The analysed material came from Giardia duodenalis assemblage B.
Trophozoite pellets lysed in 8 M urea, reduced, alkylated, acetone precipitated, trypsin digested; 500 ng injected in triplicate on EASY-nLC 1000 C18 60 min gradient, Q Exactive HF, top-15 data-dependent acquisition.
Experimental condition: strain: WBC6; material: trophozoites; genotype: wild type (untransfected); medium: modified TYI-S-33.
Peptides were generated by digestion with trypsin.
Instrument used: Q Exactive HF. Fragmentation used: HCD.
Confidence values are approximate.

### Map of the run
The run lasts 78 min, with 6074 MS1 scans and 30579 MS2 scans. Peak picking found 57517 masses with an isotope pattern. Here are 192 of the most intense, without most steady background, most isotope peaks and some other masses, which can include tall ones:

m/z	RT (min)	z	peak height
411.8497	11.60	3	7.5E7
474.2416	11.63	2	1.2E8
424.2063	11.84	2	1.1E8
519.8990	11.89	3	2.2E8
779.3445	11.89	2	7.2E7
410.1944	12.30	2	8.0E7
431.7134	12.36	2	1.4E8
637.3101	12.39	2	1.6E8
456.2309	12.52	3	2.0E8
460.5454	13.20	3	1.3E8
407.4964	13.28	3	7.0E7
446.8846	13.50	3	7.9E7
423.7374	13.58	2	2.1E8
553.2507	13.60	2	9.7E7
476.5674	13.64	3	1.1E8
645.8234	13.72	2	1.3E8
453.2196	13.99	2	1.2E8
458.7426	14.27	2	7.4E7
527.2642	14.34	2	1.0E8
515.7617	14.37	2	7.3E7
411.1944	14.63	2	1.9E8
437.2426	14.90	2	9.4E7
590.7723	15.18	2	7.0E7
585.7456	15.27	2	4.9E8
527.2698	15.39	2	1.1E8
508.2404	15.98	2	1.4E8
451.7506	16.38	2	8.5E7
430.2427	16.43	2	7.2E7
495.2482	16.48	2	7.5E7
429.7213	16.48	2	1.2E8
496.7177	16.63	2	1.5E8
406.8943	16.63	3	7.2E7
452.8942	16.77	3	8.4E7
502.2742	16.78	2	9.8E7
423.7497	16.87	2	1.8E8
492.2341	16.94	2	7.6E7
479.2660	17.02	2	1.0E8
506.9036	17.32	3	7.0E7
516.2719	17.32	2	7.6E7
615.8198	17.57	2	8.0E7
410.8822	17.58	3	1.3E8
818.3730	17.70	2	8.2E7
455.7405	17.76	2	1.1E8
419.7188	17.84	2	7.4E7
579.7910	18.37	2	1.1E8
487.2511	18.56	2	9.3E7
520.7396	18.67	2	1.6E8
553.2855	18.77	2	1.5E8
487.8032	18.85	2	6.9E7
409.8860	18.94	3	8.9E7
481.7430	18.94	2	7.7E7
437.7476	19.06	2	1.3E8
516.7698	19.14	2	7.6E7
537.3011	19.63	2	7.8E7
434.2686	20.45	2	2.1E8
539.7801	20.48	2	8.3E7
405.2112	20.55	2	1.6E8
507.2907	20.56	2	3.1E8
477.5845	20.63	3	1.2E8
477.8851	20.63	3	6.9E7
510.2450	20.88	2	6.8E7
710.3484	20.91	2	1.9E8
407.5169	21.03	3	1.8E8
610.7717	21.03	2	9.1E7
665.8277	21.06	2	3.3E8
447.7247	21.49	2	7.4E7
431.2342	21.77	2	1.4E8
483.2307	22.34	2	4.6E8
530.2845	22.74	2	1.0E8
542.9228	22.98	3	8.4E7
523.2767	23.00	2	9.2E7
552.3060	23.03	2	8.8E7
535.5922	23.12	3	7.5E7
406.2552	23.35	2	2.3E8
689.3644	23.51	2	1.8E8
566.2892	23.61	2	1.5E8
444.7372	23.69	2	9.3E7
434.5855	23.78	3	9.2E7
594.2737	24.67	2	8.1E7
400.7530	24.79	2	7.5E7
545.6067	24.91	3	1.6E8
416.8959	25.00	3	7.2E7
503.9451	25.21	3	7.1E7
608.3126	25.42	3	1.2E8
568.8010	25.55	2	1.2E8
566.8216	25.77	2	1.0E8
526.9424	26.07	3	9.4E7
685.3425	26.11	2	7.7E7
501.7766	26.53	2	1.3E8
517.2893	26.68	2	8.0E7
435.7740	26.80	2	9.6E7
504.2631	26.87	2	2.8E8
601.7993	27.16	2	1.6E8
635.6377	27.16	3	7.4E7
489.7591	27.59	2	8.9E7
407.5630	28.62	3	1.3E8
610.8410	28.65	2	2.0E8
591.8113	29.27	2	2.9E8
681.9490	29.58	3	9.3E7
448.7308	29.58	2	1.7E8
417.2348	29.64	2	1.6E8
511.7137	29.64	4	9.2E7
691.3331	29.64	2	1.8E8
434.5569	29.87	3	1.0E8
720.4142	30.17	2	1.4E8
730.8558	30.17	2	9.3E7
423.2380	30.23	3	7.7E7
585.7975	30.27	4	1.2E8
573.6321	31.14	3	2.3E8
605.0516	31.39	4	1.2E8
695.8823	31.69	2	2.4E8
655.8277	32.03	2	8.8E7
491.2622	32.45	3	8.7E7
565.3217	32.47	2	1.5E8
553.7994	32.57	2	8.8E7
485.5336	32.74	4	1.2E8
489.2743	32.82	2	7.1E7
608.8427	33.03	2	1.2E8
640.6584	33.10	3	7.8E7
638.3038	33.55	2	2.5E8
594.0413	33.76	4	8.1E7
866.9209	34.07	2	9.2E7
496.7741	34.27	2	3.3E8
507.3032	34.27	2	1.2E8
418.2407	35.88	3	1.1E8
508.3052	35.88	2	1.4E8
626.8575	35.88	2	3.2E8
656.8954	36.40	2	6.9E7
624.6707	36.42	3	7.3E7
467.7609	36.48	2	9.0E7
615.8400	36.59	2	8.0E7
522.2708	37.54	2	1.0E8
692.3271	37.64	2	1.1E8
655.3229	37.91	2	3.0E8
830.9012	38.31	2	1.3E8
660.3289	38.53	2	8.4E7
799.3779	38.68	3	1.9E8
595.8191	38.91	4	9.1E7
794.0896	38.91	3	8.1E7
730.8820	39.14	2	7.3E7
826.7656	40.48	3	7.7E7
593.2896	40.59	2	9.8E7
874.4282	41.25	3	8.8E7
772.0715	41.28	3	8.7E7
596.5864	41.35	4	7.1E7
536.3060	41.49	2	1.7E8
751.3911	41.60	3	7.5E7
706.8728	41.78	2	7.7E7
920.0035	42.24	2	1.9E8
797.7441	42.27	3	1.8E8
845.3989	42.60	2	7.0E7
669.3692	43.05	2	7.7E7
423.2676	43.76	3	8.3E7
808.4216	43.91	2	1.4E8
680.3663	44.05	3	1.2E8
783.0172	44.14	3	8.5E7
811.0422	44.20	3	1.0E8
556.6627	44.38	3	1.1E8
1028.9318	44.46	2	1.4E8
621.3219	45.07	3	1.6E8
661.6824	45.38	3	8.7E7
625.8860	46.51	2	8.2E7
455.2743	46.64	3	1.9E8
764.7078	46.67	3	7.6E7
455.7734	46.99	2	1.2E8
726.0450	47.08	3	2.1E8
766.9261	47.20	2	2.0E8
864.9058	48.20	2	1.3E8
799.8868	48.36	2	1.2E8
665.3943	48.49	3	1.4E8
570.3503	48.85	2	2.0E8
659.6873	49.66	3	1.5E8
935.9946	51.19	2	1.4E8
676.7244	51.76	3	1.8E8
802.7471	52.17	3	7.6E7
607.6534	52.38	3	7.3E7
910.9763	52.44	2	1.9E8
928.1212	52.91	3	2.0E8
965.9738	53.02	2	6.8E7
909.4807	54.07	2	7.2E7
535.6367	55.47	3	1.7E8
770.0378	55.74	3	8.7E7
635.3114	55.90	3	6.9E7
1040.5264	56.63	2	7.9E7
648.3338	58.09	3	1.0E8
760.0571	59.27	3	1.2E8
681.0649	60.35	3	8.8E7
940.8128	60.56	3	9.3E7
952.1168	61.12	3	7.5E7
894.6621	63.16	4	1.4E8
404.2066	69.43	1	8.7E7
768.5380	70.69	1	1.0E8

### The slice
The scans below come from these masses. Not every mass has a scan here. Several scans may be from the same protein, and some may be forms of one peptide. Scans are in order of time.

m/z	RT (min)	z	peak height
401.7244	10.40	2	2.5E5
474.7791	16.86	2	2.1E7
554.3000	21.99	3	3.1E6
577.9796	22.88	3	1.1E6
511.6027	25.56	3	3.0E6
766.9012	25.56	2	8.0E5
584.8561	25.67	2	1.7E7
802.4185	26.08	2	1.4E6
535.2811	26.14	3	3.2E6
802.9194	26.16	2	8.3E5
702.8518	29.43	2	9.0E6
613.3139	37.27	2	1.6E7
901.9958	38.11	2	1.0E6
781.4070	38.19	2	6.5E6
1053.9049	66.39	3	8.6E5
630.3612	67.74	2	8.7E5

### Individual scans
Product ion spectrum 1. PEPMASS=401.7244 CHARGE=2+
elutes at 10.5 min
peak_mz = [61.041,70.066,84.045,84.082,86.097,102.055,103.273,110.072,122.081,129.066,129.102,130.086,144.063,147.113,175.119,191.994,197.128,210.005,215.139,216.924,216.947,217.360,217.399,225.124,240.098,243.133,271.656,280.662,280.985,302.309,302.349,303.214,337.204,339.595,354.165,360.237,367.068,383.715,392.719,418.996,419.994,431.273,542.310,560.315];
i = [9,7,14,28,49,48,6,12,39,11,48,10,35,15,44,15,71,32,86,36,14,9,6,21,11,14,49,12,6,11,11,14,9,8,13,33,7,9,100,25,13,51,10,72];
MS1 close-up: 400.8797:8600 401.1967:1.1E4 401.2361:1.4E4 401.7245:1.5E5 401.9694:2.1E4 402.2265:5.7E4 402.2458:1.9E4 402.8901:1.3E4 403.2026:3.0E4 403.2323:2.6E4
Fragment matches: immonium E-H2O at 84.045; immonium K-NH3 at 84.082; immonium L/I at 86.097; a1 at 102.055; int(AG) at 129.066; y1 at 175.119; a2 at 215.139; b2-H2O at 225.124; b2 at 243.133; y5-H2O^2 at 271.656; y5^2 at 280.662; y2 at 303.214; y6^2 at 337.204; b3-H2O at 354.165; y3 at 360.237; precursor-H2O^2 at 392.719; y4 at 431.273; y5-H2O at 542.310; y5 at 560.315
What it could be: {"EIEAGKR": 0.99}

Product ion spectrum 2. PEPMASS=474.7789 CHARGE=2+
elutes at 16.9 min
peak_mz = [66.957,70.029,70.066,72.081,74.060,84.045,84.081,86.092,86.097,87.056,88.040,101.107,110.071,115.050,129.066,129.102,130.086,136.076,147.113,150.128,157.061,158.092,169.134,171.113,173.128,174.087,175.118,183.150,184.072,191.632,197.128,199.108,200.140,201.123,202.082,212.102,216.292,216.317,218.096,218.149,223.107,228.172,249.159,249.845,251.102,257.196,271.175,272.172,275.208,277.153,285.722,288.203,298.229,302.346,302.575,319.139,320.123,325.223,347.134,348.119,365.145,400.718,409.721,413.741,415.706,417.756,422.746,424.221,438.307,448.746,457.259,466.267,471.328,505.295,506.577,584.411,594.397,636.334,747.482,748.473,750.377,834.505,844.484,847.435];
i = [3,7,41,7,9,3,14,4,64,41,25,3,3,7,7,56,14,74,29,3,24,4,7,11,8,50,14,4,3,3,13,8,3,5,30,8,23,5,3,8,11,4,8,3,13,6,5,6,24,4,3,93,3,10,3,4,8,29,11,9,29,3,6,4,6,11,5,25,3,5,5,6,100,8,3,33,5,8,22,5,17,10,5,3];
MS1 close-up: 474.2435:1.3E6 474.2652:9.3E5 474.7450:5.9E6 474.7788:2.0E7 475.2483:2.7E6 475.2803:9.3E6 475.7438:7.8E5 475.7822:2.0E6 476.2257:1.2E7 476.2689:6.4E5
Fragment matches: immonium P at 70.066; immonium V at 72.081; immonium K-NH3 at 84.081; immonium L/I at 86.097; a1 at 87.056; immonium K at 101.107; y1-H2O at 129.102; y1-NH3 at 130.086; immonium Y at 136.076; y1 at 147.113; int(PV-CO) at 169.134; a2 at 174.087; b2-H2O at 184.072; int(PV) at 197.128; b2 at 202.082; int(SY-CO) at 223.107; int(VK) at 228.172; int(YI-CO) at 249.159; int(SY) at 251.102; y2-H2O at 257.196; y2 at 275.208; int(YI) at 277.153; int(PVK) at 325.223; b3-H2O at 347.134; b3-NH3 at 348.119; b3 at 365.145; y7^2 at 417.756; int(IPVK) at 438.307; precursor-NH3^2 at 466.267; y4 at 471.328; y5 at 584.411; y6 at 747.482; y7 at 834.505
What it could be: {"NSYIPVKK": 0.99}

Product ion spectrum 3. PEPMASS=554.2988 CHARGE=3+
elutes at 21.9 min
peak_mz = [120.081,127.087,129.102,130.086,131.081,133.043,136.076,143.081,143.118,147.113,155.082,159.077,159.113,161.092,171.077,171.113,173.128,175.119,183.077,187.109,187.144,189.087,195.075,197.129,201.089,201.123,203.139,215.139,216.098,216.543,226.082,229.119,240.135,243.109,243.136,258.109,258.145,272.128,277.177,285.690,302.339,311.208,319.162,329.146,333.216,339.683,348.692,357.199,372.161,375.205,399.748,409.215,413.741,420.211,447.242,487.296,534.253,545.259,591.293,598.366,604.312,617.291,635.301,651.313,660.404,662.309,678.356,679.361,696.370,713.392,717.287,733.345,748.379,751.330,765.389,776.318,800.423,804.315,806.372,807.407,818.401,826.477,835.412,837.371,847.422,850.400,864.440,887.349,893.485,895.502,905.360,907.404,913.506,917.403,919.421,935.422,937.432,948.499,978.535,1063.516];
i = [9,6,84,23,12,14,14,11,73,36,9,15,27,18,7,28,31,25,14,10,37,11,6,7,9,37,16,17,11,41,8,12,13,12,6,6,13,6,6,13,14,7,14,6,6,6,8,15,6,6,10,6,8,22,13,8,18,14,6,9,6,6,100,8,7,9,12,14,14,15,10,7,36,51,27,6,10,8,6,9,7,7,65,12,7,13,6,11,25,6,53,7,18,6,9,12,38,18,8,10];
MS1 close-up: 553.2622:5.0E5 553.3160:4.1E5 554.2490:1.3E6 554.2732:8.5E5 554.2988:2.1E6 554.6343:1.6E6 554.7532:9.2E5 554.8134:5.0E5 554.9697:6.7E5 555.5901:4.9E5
Fragment matches: b2^2 at 129.102; y1-NH3 at 130.086; y1 at 147.113; y3 at 319.162; b6-NH3^2 at 348.692; b6^2 at 357.199; b7^2 at 413.741; y4 at 420.211; y5 at 534.253; b5 at 598.366; y6-H2O at 617.291; y6 at 635.301; b6-NH3 at 696.370; b6 at 713.392; y7 at 748.379; y8-NH3 at 818.401; b7 at 826.477; y8 at 835.412; b8-H2O at 895.502; b8 at 913.506; y9 at 948.499; y10 at 1063.516
What it could be: {"KKNNIDLSITNTGDK": 0.99}

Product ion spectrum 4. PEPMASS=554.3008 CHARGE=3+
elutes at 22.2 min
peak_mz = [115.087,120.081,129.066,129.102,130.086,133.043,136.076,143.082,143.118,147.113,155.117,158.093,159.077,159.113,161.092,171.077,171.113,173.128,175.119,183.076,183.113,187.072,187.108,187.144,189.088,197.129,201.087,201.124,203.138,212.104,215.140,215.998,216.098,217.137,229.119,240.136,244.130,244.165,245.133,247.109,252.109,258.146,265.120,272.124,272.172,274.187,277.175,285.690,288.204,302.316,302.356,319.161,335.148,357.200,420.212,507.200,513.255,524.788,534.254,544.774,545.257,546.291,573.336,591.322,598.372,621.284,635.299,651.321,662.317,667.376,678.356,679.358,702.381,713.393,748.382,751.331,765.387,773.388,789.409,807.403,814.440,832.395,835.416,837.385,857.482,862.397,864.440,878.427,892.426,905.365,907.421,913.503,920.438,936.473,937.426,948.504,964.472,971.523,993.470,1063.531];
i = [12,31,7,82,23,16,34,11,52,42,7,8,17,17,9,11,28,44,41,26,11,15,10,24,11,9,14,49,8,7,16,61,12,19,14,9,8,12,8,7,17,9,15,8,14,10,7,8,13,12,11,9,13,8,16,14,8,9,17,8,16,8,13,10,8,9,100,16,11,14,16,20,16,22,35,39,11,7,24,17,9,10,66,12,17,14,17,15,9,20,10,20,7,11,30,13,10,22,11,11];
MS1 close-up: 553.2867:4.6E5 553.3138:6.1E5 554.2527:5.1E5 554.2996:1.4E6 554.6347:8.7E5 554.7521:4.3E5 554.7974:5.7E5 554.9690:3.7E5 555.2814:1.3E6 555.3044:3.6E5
The same precursor as scan 3 and at about the same time. The peaks in common include that scan's y3, y4, y5, y6, y7, y8, y9 and y10.
Fragment matches: b2^2 at 129.102; y1-NH3 at 130.086; y1 at 147.113; y2-H2O at 244.130; y3 at 319.161; b6^2 at 357.200; y4 at 420.212; y5 at 534.254; b5 at 598.372; y6 at 635.299; b6 at 713.393; y7 at 748.382; y8 at 835.416; b8 at 913.503; y9 at 948.504; y10 at 1063.531
What it could be: {"KKNNIDLSITNTGDK": 0.99}

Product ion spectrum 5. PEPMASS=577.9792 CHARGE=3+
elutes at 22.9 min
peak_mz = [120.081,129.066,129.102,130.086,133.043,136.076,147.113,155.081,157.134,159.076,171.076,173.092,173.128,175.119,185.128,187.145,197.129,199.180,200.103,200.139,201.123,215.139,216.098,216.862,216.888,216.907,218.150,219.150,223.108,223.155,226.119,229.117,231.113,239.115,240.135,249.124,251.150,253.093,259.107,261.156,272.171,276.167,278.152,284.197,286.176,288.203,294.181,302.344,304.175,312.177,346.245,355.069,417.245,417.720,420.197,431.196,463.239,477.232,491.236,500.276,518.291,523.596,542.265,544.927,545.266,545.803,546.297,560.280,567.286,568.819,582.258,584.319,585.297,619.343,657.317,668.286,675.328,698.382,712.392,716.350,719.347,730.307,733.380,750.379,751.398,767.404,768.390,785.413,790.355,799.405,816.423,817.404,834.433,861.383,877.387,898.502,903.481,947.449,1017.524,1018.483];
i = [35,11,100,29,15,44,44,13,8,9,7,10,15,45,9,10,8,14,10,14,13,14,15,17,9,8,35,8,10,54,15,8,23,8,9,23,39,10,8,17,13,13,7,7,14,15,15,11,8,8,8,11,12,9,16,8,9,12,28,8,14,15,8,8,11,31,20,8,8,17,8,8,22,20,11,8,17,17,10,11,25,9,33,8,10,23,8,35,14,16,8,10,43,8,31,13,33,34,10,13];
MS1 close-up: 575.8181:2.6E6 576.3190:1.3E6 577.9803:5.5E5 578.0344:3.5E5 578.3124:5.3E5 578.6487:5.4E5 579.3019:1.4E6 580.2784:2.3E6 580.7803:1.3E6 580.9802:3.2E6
Fragment matches: y1-H2O at 129.102; y1-NH3 at 130.086; y1 at 147.113; y2-H2O at 200.139; y2-NH3 at 201.123; y2 at 218.150; b2-NH3 at 226.119; y3 at 346.245; y8^2 at 417.720; b9^2 at 500.276; y5 at 518.291; b5-H2O at 567.286; b5 at 585.297; y6 at 619.343; b6 at 698.382; y7-NH3 at 716.350; y7 at 733.380; b7-H2O at 767.404; b7-NH3 at 768.390; b7 at 785.413; y8-H2O at 816.423; y8-NH3 at 817.404; y8 at 834.433; b8 at 898.502; y10-NH3 at 1017.524
What it could be: {"KNNIDLSITNTGDKAK": 0.99}

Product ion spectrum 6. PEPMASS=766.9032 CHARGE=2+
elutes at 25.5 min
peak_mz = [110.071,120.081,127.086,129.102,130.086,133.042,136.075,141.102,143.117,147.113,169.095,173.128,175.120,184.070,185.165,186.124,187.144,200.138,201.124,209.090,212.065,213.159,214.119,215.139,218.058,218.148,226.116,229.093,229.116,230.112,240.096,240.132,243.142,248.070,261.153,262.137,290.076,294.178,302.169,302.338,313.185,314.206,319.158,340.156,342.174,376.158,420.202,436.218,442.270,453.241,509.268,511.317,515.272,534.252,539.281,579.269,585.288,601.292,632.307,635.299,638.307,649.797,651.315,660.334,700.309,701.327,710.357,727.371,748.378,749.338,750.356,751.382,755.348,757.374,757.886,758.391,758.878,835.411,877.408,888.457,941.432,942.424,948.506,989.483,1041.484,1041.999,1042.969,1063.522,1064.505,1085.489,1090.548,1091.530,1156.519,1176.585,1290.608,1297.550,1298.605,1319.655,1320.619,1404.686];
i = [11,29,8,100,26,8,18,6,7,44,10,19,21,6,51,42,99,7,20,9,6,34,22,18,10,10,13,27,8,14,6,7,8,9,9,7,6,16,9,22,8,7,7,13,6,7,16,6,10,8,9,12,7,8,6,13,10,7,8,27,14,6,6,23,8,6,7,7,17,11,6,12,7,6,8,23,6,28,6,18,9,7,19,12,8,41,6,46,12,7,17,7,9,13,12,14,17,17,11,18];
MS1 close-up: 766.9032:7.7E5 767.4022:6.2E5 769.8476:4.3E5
Compared with scan 3, this peptide measures about 128.08 Da lighter. Recurring here: that scan's y3, y4, y5, y6, y7, y8, y9 and y10.
Fragment matches: y1-H2O at 129.102; y1-NH3 at 130.086; y1 at 147.113; b2-NH3 at 226.116; b2 at 243.142; y2 at 262.137; int(SIT) at 302.169; int(LSI) at 314.206; y3 at 319.158; b3-NH3 at 340.156; int(NNI) at 342.174; y4 at 420.202; b4-NH3 at 453.241; y5 at 534.252; b5 at 585.288; y6 at 635.299; y7 at 748.378; precursor-H2O^2 at 757.886; precursor-NH3^2 at 758.391; y8 at 835.411; y9 at 948.506; y10 at 1063.522; y11 at 1176.585; y13 at 1404.686
What it could be: {"KNNIDLSITNTGDK": 0.99}

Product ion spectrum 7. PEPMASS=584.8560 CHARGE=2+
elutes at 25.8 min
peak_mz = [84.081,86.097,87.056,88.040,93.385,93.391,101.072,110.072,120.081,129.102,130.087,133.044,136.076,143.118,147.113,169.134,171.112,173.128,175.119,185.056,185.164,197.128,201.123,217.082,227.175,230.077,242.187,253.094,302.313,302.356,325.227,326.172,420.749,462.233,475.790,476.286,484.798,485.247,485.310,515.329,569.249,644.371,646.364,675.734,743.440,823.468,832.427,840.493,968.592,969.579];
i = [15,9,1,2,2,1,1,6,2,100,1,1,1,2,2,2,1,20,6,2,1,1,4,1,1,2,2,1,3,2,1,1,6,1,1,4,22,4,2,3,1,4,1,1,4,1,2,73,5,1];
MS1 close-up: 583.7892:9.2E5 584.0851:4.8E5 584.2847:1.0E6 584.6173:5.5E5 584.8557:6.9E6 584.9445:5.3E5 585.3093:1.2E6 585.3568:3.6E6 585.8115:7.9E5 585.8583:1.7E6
Fragment matches: immonium K-NH3 at 84.081; immonium L/I at 86.097; immonium Q at 101.072; int(PV-CO) at 169.134; a2 at 173.128; y1 at 175.119; int(PV) at 197.128; b2 at 201.123; int(IK) at 242.187; int(PVE) at 326.172; y7^2 at 420.749; y8-H2O^2 at 475.790; y8-NH3^2 at 476.286; y8^2 at 484.798; y4 at 515.329; y5 at 644.371; y6 at 743.440; y7-NH3 at 823.468; y7 at 840.493; y8 at 968.592
What it could be: {"SIKPVEQVLR": 0.99}

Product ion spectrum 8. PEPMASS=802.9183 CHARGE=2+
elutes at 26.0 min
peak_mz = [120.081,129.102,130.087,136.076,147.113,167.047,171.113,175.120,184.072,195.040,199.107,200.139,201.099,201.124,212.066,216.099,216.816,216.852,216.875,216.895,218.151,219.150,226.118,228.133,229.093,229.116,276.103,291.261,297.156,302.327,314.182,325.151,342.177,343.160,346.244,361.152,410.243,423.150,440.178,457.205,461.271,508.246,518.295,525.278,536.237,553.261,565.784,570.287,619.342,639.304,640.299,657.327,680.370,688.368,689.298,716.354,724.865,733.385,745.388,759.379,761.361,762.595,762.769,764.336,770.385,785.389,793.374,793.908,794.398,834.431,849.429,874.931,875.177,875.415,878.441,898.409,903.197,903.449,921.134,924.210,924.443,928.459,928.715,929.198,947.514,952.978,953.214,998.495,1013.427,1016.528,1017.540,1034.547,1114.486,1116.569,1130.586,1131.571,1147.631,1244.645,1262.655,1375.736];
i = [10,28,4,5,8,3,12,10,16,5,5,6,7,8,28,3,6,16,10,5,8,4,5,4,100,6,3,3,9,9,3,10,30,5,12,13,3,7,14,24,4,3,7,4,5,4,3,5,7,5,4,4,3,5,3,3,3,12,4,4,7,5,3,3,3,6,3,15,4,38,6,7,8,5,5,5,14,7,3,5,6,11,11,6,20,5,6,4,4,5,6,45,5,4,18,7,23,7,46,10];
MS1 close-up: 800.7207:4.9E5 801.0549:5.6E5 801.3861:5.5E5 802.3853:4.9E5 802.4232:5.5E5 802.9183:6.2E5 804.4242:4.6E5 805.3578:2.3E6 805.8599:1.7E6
Fragment matches: y1-H2O at 129.102; y1-NH3 at 130.087; y1 at 147.113; y2-H2O at 200.139; a2 at 201.099; y2-NH3 at 201.124; b2-NH3 at 212.066; int(TN) at 216.099; y2 at 218.151; int(NI) at 228.133; b2 at 229.093; int(ID) at 229.116; a3 at 314.182; b3-NH3 at 325.151; b3 at 342.177; int(NID) at 343.160; y3 at 346.244; b4-NH3 at 440.178; b4 at 457.205; y4 at 461.271; y5 at 518.295; b5-NH3 at 553.261; b5 at 570.287; y6 at 619.342; b6-H2O at 639.304; b6-NH3 at 640.299; b6 at 657.327; y13^2 at 688.368; y7-NH3 at 716.354; y7 at 733.385; y14^2 at 745.388; precursor-NH3^2 at 793.908; y8 at 834.431; y9 at 947.514; y10-H2O at 1016.528; y10-H2O+i at 1017.540; y10 at 1034.547; y11 at 1147.631; y12-H2O at 1244.645; y12 at 1262.655; y13 at 1375.736
What it could be: {"NNIDLSITNTGDKAK as its M+1 isotope": 0.99}

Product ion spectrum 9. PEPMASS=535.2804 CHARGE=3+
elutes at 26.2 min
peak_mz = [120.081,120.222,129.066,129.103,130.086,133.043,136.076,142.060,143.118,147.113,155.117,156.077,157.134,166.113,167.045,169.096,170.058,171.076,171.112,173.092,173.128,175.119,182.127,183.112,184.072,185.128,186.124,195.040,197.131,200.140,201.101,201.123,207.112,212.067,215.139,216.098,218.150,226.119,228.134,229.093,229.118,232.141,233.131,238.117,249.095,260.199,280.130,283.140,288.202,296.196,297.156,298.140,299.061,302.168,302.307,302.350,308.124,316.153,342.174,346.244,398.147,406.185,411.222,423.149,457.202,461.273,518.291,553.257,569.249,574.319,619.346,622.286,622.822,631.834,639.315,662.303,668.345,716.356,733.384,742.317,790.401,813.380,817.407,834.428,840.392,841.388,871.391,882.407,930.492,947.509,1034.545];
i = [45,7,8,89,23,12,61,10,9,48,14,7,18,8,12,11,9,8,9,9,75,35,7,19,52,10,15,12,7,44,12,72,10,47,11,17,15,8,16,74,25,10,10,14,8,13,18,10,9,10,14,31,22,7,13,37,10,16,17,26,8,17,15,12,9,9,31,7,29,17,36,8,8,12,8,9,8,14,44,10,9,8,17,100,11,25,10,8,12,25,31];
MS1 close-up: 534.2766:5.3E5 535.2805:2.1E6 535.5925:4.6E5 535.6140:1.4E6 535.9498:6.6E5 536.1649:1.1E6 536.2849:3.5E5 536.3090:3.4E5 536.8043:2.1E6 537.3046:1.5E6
Compared with scan 5, the neutral mass is about 128.10 Da lighter. Recurring here: that scan's y1, y2, y3, y5, y6, y7 and y8. Shifted by that mass: that scan's b5 to 457.202 (b4 here).
Fragment matches: y1-H2O at 129.103; y1-NH3 at 130.086; y1 at 147.113; y2-H2O at 200.140; a2 at 201.101; y2-NH3 at 201.123; b2-NH3 at 212.067; y2 at 218.150; b2 at 229.093; int(SIT) at 302.168; b3 at 342.174; y3 at 346.244; b4 at 457.202; y4 at 461.273; y5 at 518.291; b5-NH3 at 553.257; y11^2 at 574.319; y6 at 619.346; y12-H2O^2 at 622.822; y12^2 at 631.834; b6-H2O at 639.315; y7-NH3 at 716.356; y7 at 733.384; y8-NH3 at 817.407; y8 at 834.428; y9-NH3 at 930.492; y9 at 947.509; y10 at 1034.545
What it could be: {"NNIDLSITNTGDKAK": 0.99}

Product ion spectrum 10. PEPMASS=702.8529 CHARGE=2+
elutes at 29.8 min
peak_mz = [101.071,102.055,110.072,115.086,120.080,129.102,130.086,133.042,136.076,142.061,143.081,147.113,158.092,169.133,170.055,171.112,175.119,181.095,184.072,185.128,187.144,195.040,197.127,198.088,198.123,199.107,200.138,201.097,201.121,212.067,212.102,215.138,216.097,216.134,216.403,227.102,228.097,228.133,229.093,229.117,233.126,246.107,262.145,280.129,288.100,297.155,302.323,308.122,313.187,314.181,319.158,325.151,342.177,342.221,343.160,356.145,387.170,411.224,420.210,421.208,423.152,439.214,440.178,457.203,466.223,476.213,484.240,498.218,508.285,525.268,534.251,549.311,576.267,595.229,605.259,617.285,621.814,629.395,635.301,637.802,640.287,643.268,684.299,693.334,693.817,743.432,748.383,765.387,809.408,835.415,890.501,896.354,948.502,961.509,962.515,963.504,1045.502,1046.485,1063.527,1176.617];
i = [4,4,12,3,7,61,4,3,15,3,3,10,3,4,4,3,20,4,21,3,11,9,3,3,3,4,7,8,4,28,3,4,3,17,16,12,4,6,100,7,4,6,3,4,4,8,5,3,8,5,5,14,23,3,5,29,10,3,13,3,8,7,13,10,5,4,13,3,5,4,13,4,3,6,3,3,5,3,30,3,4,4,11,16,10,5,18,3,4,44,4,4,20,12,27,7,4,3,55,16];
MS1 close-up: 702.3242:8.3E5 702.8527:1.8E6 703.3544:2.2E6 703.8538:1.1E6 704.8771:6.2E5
Relative to scan 6, this peptide measures about 128.10 Da lighter. Shared peaks include that scan's y3, y4, y5, y6, y7, y8, y9 and y10.
Fragment matches: y1-H2O at 129.102; y1-NH3 at 130.086; y1 at 147.113; int(IT-CO) at 187.144; int(IT-H2O) at 197.127; int(TN-H2O) at 198.088; int(NI-CO) at 200.138; a2 at 201.097; b2-NH3 at 212.067; int(IT) at 215.138; int(TN) at 216.097; int(NI) at 228.133; b2 at 229.093; int(ID) at 229.117; a3 at 314.181; y3 at 319.158; b3-NH3 at 325.151; b3 at 342.177; int(NID) at 343.160; y4 at 420.210; b4-NH3 at 440.178; b4 at 457.203; y5 at 534.251; y6-H2O at 617.285; y6 at 635.301; b6-NH3 at 640.287; y7 at 748.383; y8 at 835.415; y9 at 948.502; y10 at 1063.527; y11 at 1176.617
What it could be: {"NNIDLSITNTGDK": 0.99}

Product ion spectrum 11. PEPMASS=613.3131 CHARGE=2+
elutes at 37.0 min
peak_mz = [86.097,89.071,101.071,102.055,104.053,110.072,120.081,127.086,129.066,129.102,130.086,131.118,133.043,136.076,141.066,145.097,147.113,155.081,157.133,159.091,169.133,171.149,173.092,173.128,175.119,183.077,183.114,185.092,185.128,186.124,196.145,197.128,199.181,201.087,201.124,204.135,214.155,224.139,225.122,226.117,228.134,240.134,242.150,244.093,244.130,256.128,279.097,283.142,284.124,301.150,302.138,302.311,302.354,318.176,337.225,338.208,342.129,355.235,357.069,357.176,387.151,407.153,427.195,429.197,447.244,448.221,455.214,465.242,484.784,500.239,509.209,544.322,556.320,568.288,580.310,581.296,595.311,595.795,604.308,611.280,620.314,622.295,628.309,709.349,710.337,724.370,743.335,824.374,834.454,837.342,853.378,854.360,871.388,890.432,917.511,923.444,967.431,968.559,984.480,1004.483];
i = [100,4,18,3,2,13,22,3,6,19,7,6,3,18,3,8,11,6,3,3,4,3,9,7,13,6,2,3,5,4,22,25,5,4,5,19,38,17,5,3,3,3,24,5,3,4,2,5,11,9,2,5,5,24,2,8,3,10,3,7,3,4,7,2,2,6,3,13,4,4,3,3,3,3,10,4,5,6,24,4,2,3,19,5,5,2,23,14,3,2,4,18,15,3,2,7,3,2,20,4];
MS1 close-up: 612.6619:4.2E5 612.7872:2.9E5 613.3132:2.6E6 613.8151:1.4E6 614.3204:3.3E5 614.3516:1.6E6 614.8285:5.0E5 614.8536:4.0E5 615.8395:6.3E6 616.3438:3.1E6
Fragment matches: immonium L/I at 86.097; a1 at 101.071; immonium F at 120.081; y1-H2O at 129.102; y1-NH3 at 130.086; immonium Y at 136.076; y1 at 147.113; y2-H2O at 186.124; y2 at 204.135; a2 at 214.155; b2-H2O at 224.139; b2-NH3 at 225.122; b2 at 242.150; int(QD) at 244.093; int(DY) at 279.097; y3-NH3 at 301.150; y3 at 318.176; b3-H2O at 337.225; b3-NH3 at 338.208; b3 at 355.235; int(LQD) at 357.176; int(QDY) at 407.153; y7-H2O^2 at 427.195; y4-NH3 at 448.221; y4 at 465.242; b5-H2O at 580.310; b5-NH3 at 581.296; precursor-H2O^2 at 604.308; y5-NH3 at 611.280; y5 at 628.309; y6 at 743.335; y7-H2O at 853.378; y7-NH3 at 854.360; y7 at 871.388; b7-H2O at 890.432; y8 at 984.480; b8-H2O at 1004.483
What it could be: {"QLLQDYFNGK": 0.99}

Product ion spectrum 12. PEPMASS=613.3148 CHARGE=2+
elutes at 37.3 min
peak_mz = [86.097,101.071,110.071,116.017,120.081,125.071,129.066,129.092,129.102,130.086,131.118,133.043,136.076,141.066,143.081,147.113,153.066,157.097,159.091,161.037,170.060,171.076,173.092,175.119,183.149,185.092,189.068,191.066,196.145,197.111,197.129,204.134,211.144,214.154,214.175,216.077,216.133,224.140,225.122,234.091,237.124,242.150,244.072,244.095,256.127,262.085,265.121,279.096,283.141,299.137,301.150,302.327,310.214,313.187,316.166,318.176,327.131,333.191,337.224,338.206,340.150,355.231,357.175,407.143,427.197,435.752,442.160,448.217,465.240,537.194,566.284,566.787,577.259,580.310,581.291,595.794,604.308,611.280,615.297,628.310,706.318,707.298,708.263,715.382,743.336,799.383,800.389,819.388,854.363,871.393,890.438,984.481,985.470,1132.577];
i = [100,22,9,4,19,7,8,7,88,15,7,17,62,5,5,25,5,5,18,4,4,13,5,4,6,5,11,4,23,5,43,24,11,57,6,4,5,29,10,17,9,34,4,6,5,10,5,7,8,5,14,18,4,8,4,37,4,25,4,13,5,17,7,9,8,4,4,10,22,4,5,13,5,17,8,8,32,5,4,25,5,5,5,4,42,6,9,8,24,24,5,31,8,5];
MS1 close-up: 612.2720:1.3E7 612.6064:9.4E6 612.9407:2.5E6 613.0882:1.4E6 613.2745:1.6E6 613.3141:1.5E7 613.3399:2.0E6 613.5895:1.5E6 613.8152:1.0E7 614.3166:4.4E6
The same precursor as scan 11 and at about the same time. The peaks in common include that scan's y1, y2, y3, y4, y5, y6, y7 and y8.
Fragment matches: immonium L/I at 86.097; a1 at 101.071; immonium F at 120.081; y1-H2O at 129.102; y1-NH3 at 130.086; immonium Y at 136.076; y1 at 147.113; y2 at 204.134; a2 at 214.154; b2-H2O at 224.140; b2-NH3 at 225.122; b2 at 242.150; int(DY) at 279.096; y3-NH3 at 301.150; y3 at 318.176; b3-H2O at 337.224; b3-NH3 at 338.206; b3 at 355.231; int(LQD) at 357.175; y7-H2O^2 at 427.197; y4-NH3 at 448.217; y4 at 465.240; b5-H2O at 580.310; b5-NH3 at 581.291; precursor-H2O^2 at 604.308; y5-NH3 at 611.280; y5 at 628.310; y6 at 743.336; y7-NH3 at 854.363; y7 at 871.393; b7-H2O at 890.438; y8 at 984.481
What it could be: {"QLLQDYFNGK": 0.99}

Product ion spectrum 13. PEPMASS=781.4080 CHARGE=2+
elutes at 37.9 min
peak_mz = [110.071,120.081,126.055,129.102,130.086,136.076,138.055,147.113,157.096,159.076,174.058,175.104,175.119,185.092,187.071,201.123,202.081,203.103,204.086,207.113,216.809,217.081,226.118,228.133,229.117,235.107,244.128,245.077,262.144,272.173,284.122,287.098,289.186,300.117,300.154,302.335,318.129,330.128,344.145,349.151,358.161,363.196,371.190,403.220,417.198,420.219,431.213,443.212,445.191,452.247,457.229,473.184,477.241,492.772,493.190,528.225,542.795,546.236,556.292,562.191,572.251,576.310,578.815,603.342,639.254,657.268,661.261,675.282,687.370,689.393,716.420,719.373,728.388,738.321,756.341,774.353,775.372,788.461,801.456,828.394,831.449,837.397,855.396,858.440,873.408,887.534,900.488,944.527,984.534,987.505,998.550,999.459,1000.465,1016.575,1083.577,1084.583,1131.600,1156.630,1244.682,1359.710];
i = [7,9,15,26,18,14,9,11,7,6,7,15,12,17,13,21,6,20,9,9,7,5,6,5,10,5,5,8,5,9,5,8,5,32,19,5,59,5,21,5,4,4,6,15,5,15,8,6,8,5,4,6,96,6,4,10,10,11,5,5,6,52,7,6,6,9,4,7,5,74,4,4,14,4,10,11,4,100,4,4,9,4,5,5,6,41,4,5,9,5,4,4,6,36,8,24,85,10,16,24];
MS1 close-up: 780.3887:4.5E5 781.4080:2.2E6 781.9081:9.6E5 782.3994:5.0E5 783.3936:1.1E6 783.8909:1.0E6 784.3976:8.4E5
Fragment matches: int(VG-CO) at 129.102; int(VG) at 157.096; y1 at 175.119; b2-H2O at 185.092; int(DI-CO) at 201.123; int(GGS) at 202.081; b2 at 203.103; int(TD) at 217.081; int(DI) at 229.117; int(DE) at 245.077; b3-H2O at 300.117; b3 at 318.129; int(DID) at 344.145; int(IDE) at 358.161; y3 at 363.196; a4 at 403.220; y4 at 420.219; b4 at 431.213; int(DEVV) at 443.212; int(TDID) at 445.191; int(IDEV) at 457.229; int(DIDE) at 473.184; y5 at 477.241; b5-H2O at 528.225; b5 at 546.236; y6 at 576.310; b6-H2O at 657.268; b6 at 675.282; y7 at 689.393; b7-H2O at 756.341; b7 at 774.353; y8 at 788.461; y9 at 887.534; y10 at 1016.575; y11 at 1131.600; y12 at 1244.682; y13 at 1359.710
What it could be: {"TTDIDEVVLVGGSTR": 0.99}

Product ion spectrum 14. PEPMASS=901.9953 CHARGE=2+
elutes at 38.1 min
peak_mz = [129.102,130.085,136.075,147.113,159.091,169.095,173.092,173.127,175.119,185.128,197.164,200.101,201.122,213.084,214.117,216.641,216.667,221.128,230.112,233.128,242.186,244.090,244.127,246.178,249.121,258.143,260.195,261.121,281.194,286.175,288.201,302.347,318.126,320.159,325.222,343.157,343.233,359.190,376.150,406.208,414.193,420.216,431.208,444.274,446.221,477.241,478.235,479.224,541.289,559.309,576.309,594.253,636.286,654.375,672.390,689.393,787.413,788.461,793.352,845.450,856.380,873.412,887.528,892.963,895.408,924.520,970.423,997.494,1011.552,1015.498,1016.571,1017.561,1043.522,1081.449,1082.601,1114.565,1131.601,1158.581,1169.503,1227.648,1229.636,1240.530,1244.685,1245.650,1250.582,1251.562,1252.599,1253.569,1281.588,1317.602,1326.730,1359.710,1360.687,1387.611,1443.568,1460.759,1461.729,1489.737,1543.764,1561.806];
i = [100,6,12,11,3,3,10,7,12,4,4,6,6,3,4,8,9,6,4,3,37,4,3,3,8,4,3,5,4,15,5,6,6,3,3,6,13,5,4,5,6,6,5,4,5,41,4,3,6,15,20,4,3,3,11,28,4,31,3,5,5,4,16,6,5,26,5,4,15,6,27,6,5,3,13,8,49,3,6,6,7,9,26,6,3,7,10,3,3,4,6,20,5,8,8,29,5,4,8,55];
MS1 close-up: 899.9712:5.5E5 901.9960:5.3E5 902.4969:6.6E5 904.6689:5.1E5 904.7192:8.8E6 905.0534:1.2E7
Relative to scan 13, this peptide measures about 241.17 Da heavier. The peaks in common include scan 13's y6, y7, y8, y9, y10, y11, y12 and y13. Shifted by that mass: scan 13's b3 to 559.309 (b5 here), b4 to 672.390 (b6 here), b5 to 787.413 (b7 here).
Fragment matches: y1 at 175.119; int(VGG) at 214.117; b2 at 242.186; int(TTD) at 318.126; b3-H2O at 325.222; b3 at 343.233; y4 at 420.216; int(KTTD) at 446.221; y5 at 477.241; b5 at 559.309; y6 at 576.309; b6-H2O at 654.375; b6 at 672.390; y7 at 689.393; b7 at 787.413; y8 at 788.461; y16^2 at 845.450; y9 at 887.528; y10 at 1016.571; y11-NH3 at 1114.565; y11 at 1131.601; y12-NH3 at 1227.648; y12 at 1244.685; y13 at 1359.710; y14 at 1460.759; y15 at 1561.806
What it could be: {"LKTTDIDEVVLVGGSTR": 0.99}

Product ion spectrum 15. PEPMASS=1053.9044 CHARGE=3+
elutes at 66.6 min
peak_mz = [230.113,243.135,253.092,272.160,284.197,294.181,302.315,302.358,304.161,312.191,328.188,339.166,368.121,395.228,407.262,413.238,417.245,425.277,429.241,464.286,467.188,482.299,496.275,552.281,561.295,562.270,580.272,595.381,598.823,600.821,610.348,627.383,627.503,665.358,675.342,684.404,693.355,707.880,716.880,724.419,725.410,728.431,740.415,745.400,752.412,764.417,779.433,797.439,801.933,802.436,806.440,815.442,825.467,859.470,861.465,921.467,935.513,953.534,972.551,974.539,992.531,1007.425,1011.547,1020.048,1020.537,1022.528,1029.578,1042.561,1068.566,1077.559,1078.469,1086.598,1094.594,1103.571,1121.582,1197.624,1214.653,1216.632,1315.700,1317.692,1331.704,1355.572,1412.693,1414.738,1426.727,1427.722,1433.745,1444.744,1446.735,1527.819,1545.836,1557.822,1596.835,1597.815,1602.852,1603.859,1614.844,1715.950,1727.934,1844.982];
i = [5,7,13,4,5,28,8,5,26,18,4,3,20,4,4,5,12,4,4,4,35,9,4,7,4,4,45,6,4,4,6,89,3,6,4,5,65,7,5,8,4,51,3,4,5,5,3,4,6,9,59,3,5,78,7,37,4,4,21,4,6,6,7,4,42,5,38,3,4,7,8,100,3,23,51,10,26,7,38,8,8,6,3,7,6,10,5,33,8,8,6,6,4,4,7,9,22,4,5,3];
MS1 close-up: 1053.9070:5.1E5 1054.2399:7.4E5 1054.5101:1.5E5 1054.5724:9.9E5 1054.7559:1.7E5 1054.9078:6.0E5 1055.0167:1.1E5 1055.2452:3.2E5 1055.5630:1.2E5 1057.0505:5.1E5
Fragment matches: int(TQ) at 230.113; int(IE) at 243.135; b2 at 253.092; int(TLG) at 272.160; int(LGI) at 284.197; int(TPL-H2O) at 294.181; y2 at 304.161; int(TPL) at 312.191; int(DVL) at 328.188; b3 at 368.121; int(TPLT) at 413.238; y3 at 417.245; int(PLTL) at 425.277; b4 at 467.188; int(PLTLG) at 482.299; b10-H2O^2 at 552.281; b10^2 at 561.295; b5-H2O at 562.270; b5 at 580.272; int(PLTLGI) at 595.381; y11-H2O^2 at 598.823; b11-H2O^2 at 600.821; y5-NH3 at 610.348; y5 at 627.383; a6 at 665.358; b6-H2O at 675.342; b6 at 693.355; b13-H2O^2 at 707.880; b13^2 at 716.880; y6 at 728.431; b14-H2O^2 at 764.417; b15^2 at 801.933; b15^2+i at 802.436; b7 at 806.440; y7 at 859.470; b8 at 921.467; y8 at 972.551; y9-H2O at 1011.547; y19^2 at 1020.048; b9 at 1020.537; y9 at 1029.578; y10-H2O at 1068.566; y10 at 1086.598; b21^2 at 1094.594; b10-H2O at 1103.571; b10 at 1121.582; y11-NH3 at 1197.624; y11 at 1214.653; b23^2 at 1216.632; y12 at 1315.700; b12 at 1331.704; b13-H2O at 1414.738; y13-H2O at 1426.727; y13-NH3 at 1427.722; y13 at 1444.744; b14-H2O at 1527.819; b14 at 1545.836; y14 at 1557.822; y15-H2O at 1596.835; y15-NH3 at 1597.815; b15 at 1602.852; b15+i at 1603.859; y15 at 1614.844; b16 at 1715.950; y16 at 1727.934; b17 at 1844.982
What it could be: {"DHDVLLIDVTPLTLGIETQGGIMTPLIER": 0.99}

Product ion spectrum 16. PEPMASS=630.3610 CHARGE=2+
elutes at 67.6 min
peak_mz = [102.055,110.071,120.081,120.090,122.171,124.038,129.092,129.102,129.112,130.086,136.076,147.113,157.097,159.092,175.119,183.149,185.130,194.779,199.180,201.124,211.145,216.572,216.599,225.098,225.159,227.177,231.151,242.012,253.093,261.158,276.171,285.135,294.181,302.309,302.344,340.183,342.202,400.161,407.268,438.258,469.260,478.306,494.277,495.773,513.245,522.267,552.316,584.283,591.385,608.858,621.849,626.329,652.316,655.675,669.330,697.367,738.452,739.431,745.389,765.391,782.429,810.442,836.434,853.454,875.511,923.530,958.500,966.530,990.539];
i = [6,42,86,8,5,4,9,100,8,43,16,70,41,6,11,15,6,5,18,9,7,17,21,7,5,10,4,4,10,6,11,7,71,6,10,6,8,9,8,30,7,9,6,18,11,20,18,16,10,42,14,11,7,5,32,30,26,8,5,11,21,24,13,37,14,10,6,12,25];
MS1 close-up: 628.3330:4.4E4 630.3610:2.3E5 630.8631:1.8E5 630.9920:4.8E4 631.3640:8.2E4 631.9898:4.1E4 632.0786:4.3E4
Fragment matches: immonium H at 110.071; immonium F at 120.081; a1 at 129.102; y1-NH3 at 130.086; y1 at 147.113; b1 at 157.097; int(IA) at 185.130; int(DH-CO) at 225.098; int(DH) at 253.093; int(FI) at 261.158; y2-H2O at 276.171; int(HF) at 285.135; y2 at 294.181; int(DHF) at 400.161; y3 at 407.268; y7^2 at 438.258; y4 at 478.306; y8^2 at 495.773; int(LDHF) at 513.245; b4 at 522.267; y9^2 at 552.316; y5 at 591.385; precursor-NH3^2 at 621.849; b5 at 669.330; y6 at 738.452; b6 at 782.429; b7 at 853.454; y7 at 875.511; b8 at 966.530; y8 at 990.539
What it could be: {"[Carbamyl]-LLDHFIAIFK": 0.90}

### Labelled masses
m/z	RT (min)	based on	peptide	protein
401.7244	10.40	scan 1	EIEAGKR	Bip/Heat shock protein 70 / Zinc finger/ C3HC4 type (A0A132P0C8)
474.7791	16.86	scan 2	NSYIPVKK	Bip/Heat shock protein 70 / Zinc finger/ C3HC4 type (A0A132P0C8)
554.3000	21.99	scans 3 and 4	KKNNIDLSITNTGDK	Bip/Heat shock protein 70 / Zinc finger/ C3HC4 type (A0A132P0C8)
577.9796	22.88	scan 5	KNNIDLSITNTGDKAK	Bip/Heat shock protein 70 / Zinc finger/ C3HC4 type (A0A132P0C8)
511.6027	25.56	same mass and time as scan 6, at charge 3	KNNIDLSITNTGDK	Bip/Heat shock protein 70 / Zinc finger/ C3HC4 type (A0A132P0C8)
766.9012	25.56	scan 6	KNNIDLSITNTGDK	Bip/Heat shock protein 70 / Zinc finger/ C3HC4 type (A0A132P0C8)
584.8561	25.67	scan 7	SIKPVEQVLR	Bip/Heat shock protein 70 / Zinc finger/ C3HC4 type (A0A132P0C8)
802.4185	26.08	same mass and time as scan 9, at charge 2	NNIDLSITNTGDKAK	Bip/Heat shock protein 70 / Zinc finger/ C3HC4 type (A0A132P0C8)
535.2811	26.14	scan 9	NNIDLSITNTGDKAK	Bip/Heat shock protein 70 / Zinc finger/ C3HC4 type (A0A132P0C8)
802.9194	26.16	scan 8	NNIDLSITNTGDKAK as its M+1 isotope	Bip/Heat shock protein 70 / Zinc finger/ C3HC4 type (A0A132P0C8)
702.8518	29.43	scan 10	NNIDLSITNTGDK	Bip/Heat shock protein 70 / Zinc finger/ C3HC4 type (A0A132P0C8)
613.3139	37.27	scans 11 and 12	QLLQDYFNGK	Bip/Heat shock protein 70 / Zinc finger/ C3HC4 type (A0A132P0C8)
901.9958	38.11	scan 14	LKTTDIDEVVLVGGSTR	Bip/Heat shock protein 70 / Zinc finger/ C3HC4 type (A0A132P0C8)
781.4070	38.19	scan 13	TTDIDEVVLVGGSTR	Bip/Heat shock protein 70 / Zinc finger/ C3HC4 type (A0A132P0C8)
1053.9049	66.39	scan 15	DHDVLLIDVTPLTLGIETQGGIMTPLIER	Bip/Heat shock protein 70 / Zinc finger/ C3HC4 type (A0A132P0C8)
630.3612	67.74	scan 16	[Carbamyl]-LLDHFIAIFK	Bip/Heat shock protein 70 / Zinc finger/ C3HC4 type (A0A132P0C8)

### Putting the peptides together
- Scans 1, 2, 3, 4, 5, 6, 7, 8, 9, 10, 11, 12, 13, 14, 15 and 16: 13 peptides of Bip/Heat shock protein 70 / Zinc finger/ C3HC4 type (QR46_0237, A0A132P0C8). These scans cover residues 272-298, 312-318, 359-368, 372-388, 394-403 and 431-467 of its 678 residues.